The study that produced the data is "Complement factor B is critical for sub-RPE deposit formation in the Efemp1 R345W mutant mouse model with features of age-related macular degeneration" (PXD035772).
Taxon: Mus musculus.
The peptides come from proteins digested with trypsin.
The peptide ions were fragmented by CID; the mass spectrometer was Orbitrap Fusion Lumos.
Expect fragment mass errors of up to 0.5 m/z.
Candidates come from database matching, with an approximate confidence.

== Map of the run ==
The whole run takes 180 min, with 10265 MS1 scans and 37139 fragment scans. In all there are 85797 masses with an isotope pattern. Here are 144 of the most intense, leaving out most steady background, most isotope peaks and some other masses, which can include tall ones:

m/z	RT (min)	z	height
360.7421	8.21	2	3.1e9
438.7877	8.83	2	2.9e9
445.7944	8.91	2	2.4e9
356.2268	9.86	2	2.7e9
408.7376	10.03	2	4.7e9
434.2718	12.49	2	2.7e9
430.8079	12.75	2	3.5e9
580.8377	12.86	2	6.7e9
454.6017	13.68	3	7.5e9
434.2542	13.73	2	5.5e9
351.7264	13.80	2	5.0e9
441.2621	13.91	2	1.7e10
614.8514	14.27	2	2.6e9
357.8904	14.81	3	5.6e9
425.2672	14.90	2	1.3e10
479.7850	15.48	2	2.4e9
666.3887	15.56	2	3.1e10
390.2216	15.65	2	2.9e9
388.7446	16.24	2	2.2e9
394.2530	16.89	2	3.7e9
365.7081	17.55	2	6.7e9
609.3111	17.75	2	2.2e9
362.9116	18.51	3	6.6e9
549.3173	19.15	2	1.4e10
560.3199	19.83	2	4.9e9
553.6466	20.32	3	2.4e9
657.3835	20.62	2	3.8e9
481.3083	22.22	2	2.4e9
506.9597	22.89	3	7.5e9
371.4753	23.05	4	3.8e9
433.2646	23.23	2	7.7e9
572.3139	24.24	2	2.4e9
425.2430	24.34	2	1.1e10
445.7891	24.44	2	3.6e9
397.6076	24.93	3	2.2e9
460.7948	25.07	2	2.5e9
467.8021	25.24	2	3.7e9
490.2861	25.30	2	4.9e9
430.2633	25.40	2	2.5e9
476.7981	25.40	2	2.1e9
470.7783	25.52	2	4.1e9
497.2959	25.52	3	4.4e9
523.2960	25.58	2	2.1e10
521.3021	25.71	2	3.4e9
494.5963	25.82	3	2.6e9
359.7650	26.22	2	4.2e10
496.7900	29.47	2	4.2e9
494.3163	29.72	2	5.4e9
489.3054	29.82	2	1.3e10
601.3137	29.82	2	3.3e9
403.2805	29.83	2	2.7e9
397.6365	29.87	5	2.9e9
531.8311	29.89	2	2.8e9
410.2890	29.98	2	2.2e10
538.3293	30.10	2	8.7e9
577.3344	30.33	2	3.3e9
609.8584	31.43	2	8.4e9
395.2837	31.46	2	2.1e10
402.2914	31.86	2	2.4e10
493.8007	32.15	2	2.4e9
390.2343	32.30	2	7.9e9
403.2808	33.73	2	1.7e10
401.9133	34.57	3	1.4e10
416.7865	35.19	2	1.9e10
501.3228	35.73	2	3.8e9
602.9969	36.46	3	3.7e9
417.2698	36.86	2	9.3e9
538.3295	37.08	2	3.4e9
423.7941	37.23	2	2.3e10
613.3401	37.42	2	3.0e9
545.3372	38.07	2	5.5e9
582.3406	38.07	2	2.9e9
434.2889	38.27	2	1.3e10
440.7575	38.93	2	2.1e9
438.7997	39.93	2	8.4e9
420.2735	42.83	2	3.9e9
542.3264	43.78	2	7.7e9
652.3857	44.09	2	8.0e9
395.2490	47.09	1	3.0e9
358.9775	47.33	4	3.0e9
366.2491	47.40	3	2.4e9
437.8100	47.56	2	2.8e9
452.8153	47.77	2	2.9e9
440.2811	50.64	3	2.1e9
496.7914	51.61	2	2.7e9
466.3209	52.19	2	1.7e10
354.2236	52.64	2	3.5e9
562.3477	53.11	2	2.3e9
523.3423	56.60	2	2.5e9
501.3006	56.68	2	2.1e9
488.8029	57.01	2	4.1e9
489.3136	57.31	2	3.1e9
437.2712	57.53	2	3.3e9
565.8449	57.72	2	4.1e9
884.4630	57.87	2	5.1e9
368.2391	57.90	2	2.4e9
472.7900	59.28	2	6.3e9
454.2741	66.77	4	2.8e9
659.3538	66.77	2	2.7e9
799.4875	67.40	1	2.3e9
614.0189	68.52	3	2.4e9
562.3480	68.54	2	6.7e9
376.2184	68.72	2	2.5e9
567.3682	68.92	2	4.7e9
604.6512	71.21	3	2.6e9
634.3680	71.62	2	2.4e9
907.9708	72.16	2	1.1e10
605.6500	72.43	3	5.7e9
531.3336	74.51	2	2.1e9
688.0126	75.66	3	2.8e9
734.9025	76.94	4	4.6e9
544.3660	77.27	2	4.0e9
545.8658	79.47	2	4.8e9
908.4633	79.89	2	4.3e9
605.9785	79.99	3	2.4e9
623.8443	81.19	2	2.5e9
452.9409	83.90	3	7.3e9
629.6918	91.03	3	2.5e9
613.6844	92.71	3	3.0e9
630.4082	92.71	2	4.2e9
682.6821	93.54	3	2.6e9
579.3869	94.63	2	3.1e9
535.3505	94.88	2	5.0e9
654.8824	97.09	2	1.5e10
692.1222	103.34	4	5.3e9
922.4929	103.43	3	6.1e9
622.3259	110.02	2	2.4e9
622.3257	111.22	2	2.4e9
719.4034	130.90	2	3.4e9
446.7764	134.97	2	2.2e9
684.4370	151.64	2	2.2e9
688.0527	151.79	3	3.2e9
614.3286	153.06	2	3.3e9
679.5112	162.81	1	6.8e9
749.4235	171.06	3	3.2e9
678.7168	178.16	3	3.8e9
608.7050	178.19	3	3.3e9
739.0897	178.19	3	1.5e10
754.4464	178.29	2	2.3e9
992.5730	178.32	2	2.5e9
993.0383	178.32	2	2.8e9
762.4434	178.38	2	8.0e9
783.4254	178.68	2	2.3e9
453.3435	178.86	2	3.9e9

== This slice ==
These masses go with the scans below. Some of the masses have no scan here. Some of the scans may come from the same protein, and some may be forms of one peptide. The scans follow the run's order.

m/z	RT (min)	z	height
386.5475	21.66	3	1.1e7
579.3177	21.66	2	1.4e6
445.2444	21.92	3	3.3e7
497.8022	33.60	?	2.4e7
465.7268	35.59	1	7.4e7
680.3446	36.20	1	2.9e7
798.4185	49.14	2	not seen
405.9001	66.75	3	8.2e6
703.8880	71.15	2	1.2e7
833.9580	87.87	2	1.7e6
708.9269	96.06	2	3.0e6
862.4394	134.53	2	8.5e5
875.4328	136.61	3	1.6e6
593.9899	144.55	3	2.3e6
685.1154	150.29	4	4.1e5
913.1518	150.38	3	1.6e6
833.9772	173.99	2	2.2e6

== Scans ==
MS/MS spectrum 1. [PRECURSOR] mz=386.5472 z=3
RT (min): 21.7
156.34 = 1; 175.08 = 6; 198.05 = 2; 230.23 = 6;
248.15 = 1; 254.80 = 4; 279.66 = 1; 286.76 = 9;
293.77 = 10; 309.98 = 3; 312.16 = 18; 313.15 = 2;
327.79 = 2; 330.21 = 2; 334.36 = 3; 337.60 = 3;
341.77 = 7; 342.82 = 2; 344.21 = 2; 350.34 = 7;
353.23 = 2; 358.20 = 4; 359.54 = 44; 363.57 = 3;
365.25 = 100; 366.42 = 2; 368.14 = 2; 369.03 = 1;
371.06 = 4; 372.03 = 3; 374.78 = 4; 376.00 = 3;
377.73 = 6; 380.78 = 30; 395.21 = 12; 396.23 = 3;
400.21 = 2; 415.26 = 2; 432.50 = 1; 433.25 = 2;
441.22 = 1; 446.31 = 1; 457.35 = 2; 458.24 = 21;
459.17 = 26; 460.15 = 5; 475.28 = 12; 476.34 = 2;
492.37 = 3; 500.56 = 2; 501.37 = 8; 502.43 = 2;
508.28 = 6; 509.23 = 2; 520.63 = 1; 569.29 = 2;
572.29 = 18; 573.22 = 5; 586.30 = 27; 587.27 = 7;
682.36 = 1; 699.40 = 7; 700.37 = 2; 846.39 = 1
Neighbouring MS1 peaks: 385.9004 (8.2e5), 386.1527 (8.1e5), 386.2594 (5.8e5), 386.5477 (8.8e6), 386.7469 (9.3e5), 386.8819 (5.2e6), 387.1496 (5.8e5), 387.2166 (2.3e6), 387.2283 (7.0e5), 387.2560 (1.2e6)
Peak labels:
ion	m/z
y1	175.08
y4++	286.76
b3++	293.77
y2	312.16
b4++	350.34
parent-H2O+++	380.78
b2	458.24
y3	459.17
y3 13C	460.15
b6++	492.37
y4	572.29
y4 13C	573.22
b3	586.30
b3 13C	587.27
b4	699.40
b5	846.39
Candidates:
  (+229.16)-EVQLM(+15.99)HR, 99%
From: Lethal(2) giant larvae protein homolog 1 (Llgl1, Q80Y17)

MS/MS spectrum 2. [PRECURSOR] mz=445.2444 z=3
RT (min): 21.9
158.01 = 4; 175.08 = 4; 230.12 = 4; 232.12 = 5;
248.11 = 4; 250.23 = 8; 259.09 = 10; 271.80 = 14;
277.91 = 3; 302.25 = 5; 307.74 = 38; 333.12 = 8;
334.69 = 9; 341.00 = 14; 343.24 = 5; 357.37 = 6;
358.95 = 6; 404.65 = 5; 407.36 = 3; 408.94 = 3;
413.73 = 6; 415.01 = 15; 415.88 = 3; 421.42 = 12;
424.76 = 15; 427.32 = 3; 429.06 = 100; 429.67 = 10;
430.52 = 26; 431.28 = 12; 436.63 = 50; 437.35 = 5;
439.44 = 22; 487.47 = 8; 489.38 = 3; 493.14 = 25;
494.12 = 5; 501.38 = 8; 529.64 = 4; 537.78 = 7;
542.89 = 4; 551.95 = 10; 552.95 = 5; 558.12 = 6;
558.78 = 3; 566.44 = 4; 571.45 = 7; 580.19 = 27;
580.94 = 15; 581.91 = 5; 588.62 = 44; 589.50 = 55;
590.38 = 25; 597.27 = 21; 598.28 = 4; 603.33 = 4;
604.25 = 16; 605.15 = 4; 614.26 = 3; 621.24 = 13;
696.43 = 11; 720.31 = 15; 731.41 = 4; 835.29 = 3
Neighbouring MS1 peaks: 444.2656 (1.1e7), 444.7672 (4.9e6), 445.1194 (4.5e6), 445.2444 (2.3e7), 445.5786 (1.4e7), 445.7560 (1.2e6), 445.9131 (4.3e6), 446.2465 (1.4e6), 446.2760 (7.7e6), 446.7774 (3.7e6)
Peak labels:
ion	m/z
y1	175.08
y2	232.12
b2++	250.23
b3++	307.74
y3	333.12
b1	343.24
b4++	357.37
b5++	421.42
parent-H2O+++	439.44
y4	493.14
y4 13C	494.12
b6++	501.38
b7++	551.95
b8++	580.19
b3-NH3	597.27
b3-NH3 13C	598.28
y5-NH3	604.25
y5-NH3 13C	605.15
b3	614.26
y5	621.24
y6	720.31
y7	835.29
Candidates:
  (+229.16)-IRDVQC(+57.02)TGR, 99%
From: Phosphoribosylformylglycinamidine synthase (Pfas, Q5SUR0)

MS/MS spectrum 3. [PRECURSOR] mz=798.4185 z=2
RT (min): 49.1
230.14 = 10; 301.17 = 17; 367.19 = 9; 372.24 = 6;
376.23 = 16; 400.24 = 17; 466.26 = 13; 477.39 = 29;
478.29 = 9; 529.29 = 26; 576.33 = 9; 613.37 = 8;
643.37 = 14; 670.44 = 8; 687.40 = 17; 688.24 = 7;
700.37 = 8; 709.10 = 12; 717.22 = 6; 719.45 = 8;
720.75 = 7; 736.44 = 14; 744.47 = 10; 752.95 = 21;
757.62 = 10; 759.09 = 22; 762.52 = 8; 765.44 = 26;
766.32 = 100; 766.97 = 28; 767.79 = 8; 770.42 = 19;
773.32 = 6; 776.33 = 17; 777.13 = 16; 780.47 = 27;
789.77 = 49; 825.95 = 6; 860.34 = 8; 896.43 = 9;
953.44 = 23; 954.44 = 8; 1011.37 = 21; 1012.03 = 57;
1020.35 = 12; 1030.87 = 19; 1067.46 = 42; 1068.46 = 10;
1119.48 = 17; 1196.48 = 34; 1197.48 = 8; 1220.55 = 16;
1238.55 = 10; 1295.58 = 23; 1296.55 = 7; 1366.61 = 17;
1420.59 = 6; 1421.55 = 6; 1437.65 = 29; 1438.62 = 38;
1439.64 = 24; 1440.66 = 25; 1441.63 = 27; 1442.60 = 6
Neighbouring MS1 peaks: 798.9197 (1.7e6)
Peak labels:
ion	m/z
b1	301.17
a2	372.24
y1	376.23
b2	400.24
y2 or y6++	477.39
b3	529.29
y3	576.33
b4	643.37
b5	700.37
y4-NH3	719.45
y4	736.44
parent-H2O++	789.77
b6	860.34
y5	896.43
y6	953.44
y6 13C	954.44
b7	1020.35
y7	1067.46
y7 13C	1068.46
b8	1119.48
y8	1196.48
y8 13C	1197.48
b9	1220.55
y9	1295.58
y9 13C	1296.55
Candidates:
  (+229.16)-AVENGC(+57.02)C(+57.02)VTK(+229.16), 99%
From: DNA (cytosine-5)-methyltransferase 3A (Dnmt3a, O88508)

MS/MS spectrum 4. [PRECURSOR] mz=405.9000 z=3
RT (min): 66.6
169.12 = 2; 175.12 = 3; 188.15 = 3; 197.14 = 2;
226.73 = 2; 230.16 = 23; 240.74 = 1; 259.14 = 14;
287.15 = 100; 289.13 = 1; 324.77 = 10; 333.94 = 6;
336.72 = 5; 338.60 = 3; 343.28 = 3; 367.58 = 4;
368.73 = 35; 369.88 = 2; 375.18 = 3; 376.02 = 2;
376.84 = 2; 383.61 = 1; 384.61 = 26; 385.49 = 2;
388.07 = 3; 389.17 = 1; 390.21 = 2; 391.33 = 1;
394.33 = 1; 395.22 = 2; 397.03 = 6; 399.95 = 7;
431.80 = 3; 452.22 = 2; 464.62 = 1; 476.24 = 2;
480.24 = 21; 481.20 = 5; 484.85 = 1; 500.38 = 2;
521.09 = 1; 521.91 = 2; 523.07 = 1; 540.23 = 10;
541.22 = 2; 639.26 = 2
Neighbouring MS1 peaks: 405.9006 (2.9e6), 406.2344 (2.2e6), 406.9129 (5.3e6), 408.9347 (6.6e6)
Peak labels: no ion series assigned
Candidates: not identified

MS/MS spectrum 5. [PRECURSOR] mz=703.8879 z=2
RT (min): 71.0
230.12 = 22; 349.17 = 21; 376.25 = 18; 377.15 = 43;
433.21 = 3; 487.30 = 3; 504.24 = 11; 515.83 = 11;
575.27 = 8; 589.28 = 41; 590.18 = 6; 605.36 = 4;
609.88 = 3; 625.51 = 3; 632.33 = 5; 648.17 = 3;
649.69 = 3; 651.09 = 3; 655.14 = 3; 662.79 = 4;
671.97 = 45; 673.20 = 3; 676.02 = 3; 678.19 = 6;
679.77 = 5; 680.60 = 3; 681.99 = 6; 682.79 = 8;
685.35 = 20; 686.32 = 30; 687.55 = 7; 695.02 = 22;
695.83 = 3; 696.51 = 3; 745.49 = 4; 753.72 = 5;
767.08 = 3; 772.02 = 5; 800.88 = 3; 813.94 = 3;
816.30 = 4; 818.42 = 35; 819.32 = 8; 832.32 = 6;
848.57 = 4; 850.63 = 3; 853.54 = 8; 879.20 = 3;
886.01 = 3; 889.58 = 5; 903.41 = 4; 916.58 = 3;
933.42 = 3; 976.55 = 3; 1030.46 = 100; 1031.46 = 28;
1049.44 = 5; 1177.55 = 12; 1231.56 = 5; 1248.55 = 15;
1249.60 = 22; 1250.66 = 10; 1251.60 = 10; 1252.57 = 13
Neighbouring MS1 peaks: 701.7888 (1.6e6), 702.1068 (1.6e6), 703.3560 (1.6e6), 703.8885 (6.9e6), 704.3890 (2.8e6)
Peak labels:
ion	m/z
a1	349.17
y1	376.25
b1	377.15
y2-NH3	487.30
y2	504.24
y7++	515.83
y3	575.27
b3	589.28
b3 13C	590.18
y4-H2O	685.35
b4-H2O or y4-NH3	686.32
parent-H2O++	695.02
y5	818.42
y5 13C	819.32
b5	832.32
b6	903.41
y6	933.42
y7	1030.46
b7	1031.46
Candidates:
  (+229.16)-FPDDQAQK(+229.16), 99%
From: Golgin subfamily A member 4 (Golga4, Q91VW5)

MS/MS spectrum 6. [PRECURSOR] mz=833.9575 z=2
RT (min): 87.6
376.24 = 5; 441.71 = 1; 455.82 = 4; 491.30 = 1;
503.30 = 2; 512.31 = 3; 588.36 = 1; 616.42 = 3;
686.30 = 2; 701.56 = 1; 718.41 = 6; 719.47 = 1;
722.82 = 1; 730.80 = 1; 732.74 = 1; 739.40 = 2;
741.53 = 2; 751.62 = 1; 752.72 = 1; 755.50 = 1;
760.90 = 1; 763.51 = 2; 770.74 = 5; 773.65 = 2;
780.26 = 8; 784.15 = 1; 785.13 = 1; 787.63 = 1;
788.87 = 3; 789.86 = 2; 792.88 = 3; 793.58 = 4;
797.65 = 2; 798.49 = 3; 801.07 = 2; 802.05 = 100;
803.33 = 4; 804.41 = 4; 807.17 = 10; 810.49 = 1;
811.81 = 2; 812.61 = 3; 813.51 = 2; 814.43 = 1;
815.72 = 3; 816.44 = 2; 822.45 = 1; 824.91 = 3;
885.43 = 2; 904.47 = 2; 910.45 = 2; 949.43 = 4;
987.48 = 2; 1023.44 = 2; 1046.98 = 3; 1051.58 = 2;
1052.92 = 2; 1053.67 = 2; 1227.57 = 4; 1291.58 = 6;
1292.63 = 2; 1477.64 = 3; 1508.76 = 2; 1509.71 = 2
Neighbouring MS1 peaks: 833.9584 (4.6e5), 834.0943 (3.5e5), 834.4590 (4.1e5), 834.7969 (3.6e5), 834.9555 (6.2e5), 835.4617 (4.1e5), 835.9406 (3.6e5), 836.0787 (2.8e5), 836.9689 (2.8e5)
Peak labels:
ion	m/z
y1	376.24
y2	491.30
b4	616.42
y4	718.41
y4 13C	719.47
parent-H2O++	824.91
b7	949.43
y7	1051.58
b10	1291.58
b10 13C	1292.63
Candidates:
  (+229.16)-TTAIM(+15.99)ADNIDK(+229.16), 90%
From: Predicted gene 14743 (Gm14743, A2BHD2)

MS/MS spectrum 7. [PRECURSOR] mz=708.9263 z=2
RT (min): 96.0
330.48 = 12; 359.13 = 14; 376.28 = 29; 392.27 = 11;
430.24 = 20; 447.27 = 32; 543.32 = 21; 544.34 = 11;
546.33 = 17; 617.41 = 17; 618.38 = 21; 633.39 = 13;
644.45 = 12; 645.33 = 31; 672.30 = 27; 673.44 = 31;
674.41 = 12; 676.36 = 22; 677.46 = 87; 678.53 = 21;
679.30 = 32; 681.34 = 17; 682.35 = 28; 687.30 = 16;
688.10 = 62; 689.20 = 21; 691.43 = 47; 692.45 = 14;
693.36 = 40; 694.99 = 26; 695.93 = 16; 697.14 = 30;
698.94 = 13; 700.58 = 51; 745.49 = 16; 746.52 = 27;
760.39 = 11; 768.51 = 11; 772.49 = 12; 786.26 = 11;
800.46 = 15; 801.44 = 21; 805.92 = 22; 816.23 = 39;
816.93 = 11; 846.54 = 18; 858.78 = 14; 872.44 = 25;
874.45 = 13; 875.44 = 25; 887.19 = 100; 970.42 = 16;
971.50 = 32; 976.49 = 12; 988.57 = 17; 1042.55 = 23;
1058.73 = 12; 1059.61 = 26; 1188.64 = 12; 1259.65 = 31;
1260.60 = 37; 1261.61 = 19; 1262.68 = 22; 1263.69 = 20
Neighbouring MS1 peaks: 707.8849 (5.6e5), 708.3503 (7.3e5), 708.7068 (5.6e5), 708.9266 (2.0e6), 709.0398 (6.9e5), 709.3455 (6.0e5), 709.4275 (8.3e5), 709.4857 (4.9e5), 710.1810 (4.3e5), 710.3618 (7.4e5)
Peak labels:
ion	m/z
b1	359.13
y1	376.28
b2	430.24
y2	447.27
b3	543.32
y3	546.33
y4	617.41
b4	672.30
y5	745.49
b5	800.46
y6	874.45
b7	970.42
y8	1058.73
Candidates:
  (+229.16)-EALEQAVAK(+229.16), 90%
From: Kinesin-like protein KIF16B (Kif16b, B1AVY7)

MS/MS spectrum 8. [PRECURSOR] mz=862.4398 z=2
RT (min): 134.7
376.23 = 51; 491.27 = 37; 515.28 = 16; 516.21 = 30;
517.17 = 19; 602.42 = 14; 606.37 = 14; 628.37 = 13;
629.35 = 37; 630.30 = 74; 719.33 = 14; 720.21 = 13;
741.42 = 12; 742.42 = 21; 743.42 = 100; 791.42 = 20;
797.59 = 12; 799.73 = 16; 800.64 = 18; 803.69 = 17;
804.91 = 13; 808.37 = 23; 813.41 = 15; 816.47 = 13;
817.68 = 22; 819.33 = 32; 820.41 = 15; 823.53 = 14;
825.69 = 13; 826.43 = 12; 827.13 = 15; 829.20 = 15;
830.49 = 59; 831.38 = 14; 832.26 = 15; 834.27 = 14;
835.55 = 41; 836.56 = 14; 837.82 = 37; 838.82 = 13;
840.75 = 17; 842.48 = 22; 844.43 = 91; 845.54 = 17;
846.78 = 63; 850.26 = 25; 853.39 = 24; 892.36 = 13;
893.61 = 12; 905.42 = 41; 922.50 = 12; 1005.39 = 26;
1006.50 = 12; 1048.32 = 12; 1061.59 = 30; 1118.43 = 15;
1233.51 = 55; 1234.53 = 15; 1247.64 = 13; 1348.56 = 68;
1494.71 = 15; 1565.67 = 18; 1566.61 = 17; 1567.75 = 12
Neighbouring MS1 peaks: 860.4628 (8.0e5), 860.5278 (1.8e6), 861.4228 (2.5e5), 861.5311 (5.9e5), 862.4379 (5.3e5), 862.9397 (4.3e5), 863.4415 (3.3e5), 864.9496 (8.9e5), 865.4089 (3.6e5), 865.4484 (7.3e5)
Peak labels:
ion	m/z
y1	376.23
y2	491.27
y3	606.37
y4	719.33
b5	819.33
b5 13C	820.41
parent-H2O++	853.39
y6	905.42
b7	1005.39
b7 13C	1006.50
y8	1061.59
b8	1118.43
b9	1233.51
b9 13C	1234.53
y9	1247.64
b10	1348.56
Candidates:
  (+229.16)-SC(+57.02)WGVGELDDK(+229.16), 99%
From: Serine/threonine-protein kinase N2 (Pkn2, Q8BWW9)

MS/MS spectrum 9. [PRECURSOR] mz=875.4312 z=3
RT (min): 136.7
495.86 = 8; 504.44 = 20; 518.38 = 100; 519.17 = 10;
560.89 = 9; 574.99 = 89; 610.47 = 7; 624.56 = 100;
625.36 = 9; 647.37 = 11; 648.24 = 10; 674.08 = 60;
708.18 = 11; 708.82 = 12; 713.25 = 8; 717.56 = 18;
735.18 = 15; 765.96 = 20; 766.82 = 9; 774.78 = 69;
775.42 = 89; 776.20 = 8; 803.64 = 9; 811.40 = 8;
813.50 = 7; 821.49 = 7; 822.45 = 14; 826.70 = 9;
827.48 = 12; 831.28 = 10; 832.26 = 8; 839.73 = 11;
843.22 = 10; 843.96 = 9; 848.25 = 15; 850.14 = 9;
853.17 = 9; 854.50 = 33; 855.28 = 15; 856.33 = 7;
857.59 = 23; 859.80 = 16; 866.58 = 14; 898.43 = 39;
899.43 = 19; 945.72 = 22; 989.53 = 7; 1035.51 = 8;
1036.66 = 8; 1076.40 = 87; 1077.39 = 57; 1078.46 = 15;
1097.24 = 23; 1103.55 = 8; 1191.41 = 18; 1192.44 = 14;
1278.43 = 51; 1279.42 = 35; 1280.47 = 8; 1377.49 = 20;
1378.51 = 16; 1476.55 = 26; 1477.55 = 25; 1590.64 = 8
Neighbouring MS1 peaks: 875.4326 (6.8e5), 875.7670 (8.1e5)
Peak labels:
ion	m/z
b7++	518.38
b8++	574.99
b9++	624.56
y5	648.24
b10++	674.08
b11-NH3++ or b11-H2O++	708.82
b11++	717.56
y6	735.18
b12-H2O++	765.96
b12++	775.42
b5	827.48
y7	850.14
b6	898.43
b15++	945.72
b7	1035.51
y9	1076.40
b18++	1097.24
y10	1191.41
y10 13C	1192.44
y11	1278.43
y11 13C	1279.42
y12	1377.49
y12 13C	1378.51
y13	1476.55
y13 13C	1477.55
Candidates:
  (+229.16)-LQELNAHIVVSDPEDSTDC(+57.02)PR, 99%
From: Serine/threonine-protein kinase N2 (Pkn2, Q8BWW9)

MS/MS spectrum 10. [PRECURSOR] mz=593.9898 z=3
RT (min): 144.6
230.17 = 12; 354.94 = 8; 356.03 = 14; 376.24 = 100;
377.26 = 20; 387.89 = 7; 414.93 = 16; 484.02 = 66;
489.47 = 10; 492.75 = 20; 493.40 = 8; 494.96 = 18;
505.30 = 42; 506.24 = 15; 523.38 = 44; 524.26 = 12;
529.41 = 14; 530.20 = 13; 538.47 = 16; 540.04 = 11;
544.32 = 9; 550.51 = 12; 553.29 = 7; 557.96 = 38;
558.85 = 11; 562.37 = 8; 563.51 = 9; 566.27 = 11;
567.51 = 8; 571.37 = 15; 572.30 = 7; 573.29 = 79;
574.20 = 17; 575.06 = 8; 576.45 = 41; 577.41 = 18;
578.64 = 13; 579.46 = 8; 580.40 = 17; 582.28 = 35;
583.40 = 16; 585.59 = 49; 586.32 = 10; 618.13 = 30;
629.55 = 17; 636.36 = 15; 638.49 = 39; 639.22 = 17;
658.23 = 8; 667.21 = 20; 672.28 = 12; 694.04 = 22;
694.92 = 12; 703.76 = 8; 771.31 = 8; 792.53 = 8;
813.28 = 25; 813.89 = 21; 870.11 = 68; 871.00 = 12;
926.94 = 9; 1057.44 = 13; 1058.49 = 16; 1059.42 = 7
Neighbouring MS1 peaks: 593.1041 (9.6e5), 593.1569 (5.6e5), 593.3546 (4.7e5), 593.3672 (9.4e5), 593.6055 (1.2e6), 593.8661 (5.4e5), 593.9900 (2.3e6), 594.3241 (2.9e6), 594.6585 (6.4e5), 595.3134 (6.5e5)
Peak labels:
ion	m/z
y1	376.24
y1 13C	377.26
b6++	414.93
b7++	494.96
y2	505.30
y2 13C	506.24
b8-H2O++	529.41
b8++	538.47
b10-H2O++	629.55
b10++	638.49
b4	658.23
b11-H2O++	694.04
b5	771.31
y5	792.53
Candidates:
  (+229.16)-LEADLGC(+57.02)SLSEK(+229.16), 90%
From: Golgin subfamily A member 4 (Golga4, Q91VW5)

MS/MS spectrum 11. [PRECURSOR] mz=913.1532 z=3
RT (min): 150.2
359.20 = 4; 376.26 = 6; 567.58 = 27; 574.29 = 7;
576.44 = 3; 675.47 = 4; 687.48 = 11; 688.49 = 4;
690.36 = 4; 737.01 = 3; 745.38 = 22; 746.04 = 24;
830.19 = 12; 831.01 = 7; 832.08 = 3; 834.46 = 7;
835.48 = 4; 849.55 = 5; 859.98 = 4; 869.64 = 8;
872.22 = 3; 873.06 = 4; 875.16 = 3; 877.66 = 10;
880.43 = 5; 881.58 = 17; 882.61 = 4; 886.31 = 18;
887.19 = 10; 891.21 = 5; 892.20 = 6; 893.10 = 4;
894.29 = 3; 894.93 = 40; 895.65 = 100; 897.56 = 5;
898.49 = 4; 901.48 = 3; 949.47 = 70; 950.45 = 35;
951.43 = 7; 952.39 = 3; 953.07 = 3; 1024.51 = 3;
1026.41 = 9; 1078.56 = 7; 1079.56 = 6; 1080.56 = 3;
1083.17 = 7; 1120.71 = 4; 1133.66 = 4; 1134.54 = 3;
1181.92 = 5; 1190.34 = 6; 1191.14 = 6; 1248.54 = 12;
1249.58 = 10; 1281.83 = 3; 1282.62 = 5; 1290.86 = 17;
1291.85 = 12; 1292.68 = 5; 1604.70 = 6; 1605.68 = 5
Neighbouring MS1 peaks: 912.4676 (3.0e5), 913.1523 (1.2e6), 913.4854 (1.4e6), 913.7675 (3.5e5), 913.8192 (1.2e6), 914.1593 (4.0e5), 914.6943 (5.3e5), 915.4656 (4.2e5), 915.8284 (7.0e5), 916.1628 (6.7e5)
Peak labels:
ion	m/z
y1	376.26
y8++	567.58
b3	574.29
y3	576.44
y4	675.47
b4	687.48
b4 13C	688.49
y11++ or b11++	745.38
b5	834.46
b5 13C	835.48
y14-H2O++ or y14-NH3++	886.31
y14++	894.93
b6	949.47
b6 13C	950.45
y16++	1026.41
y19++	1190.34
b9	1248.54
b9 13C	1249.58
b12	1604.70
b12 13C	1605.68
Candidates:
  (+229.16)-ESQLFDPSDLQDTSNRVTVK(+229.16), 99%
From: LIM and calponin homology domains-containing protein 1 (Limch1, Q3UH68)

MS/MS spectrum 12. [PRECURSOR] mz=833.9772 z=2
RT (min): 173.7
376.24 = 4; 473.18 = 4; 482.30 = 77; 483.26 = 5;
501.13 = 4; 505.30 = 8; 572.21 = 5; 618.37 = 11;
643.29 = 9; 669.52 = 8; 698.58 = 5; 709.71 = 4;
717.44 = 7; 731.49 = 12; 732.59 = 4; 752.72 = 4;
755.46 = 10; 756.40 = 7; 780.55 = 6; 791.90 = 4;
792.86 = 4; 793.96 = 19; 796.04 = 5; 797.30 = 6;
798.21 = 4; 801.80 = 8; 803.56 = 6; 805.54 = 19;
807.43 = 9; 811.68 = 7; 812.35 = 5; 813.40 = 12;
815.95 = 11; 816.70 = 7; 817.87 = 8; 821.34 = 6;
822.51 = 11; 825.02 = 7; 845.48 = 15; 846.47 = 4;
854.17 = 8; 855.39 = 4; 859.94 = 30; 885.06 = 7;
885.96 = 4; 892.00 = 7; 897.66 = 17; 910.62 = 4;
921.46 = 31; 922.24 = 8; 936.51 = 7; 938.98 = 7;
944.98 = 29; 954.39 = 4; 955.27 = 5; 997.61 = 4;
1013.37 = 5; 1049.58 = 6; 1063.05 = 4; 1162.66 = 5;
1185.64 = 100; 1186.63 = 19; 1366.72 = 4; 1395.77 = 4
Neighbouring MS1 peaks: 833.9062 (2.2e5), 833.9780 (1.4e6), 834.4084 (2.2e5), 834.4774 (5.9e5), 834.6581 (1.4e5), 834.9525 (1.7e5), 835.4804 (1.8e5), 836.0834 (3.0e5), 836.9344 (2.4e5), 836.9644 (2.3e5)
Peak labels:
ion	m/z
y4	482.30
y4 13C	483.26
b3	505.30
b4	618.37
b5	731.49
b5 13C	732.59
y7	822.51
parent-H2O++	825.02
b6	845.48
b6 13C	846.47
y8	936.51
y9	1049.58
y10	1162.66
b9	1185.64
b9 13C	1186.63
y12	1366.72
b11	1395.77
Candidates:
  (+229.16)-AGFLINPQDPIPR, 99%
From: Nesprin-3 (Syne3, Q4FZC9)

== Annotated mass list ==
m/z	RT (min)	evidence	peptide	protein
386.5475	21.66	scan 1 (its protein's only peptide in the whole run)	(+229.16)-EVQLM(+15.99)HR	Llgl1 (rests on one peptide)
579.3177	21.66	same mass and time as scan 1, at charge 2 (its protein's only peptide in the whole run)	(+229.16)-EVQLM(+15.99)HR	Llgl1 (rests on one peptide)
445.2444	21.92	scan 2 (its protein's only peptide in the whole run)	(+229.16)-IRDVQC(+57.02)TGR	Pfas (rests on one peptide)
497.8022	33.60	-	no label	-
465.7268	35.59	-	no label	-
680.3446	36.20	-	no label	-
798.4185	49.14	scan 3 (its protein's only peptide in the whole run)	(+229.16)-AVENGC(+57.02)C(+57.02)VTK(+229.16)	Dnmt3a (rests on one peptide)
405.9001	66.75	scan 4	no label	-
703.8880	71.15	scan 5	(+229.16)-FPDDQAQK(+229.16)	Golga4
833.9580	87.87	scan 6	(+229.16)-TTAIM(+15.99)ADNIDK(+229.16)	Predicted gene 14743 (A2BHD2)
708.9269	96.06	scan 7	(+229.16)-EALEQAVAK(+229.16)	Kif16b
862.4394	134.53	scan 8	(+229.16)-SC(+57.02)WGVGELDDK(+229.16)	Pkn2
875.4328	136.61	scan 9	(+229.16)-LQELNAHIVVSDPEDSTDC(+57.02)PR	Pkn2
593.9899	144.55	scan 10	(+229.16)-LEADLGC(+57.02)SLSEK(+229.16)	Golga4
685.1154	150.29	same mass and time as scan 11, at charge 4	(+229.16)-ESQLFDPSDLQDTSNRVTVK(+229.16)	Limch1
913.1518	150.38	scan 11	(+229.16)-ESQLFDPSDLQDTSNRVTVK(+229.16)	Limch1
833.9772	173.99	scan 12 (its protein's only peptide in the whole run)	(+229.16)-AGFLINPQDPIPR	Syne3 (rests on one peptide)

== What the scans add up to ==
- Scans 5 and 10: 2 peptides of Golgin subfamily A member 4 (Golga4, Q91VW5). These scans cover residues 1154-1165 and 2214-2221 of its 2238 residues.
- Scans 8 and 9: 2 peptides of Serine/threonine-protein kinase N2 (Pkn2, Q8BWW9). These scans cover residues 100-120 and 633-643 of its 983 residues.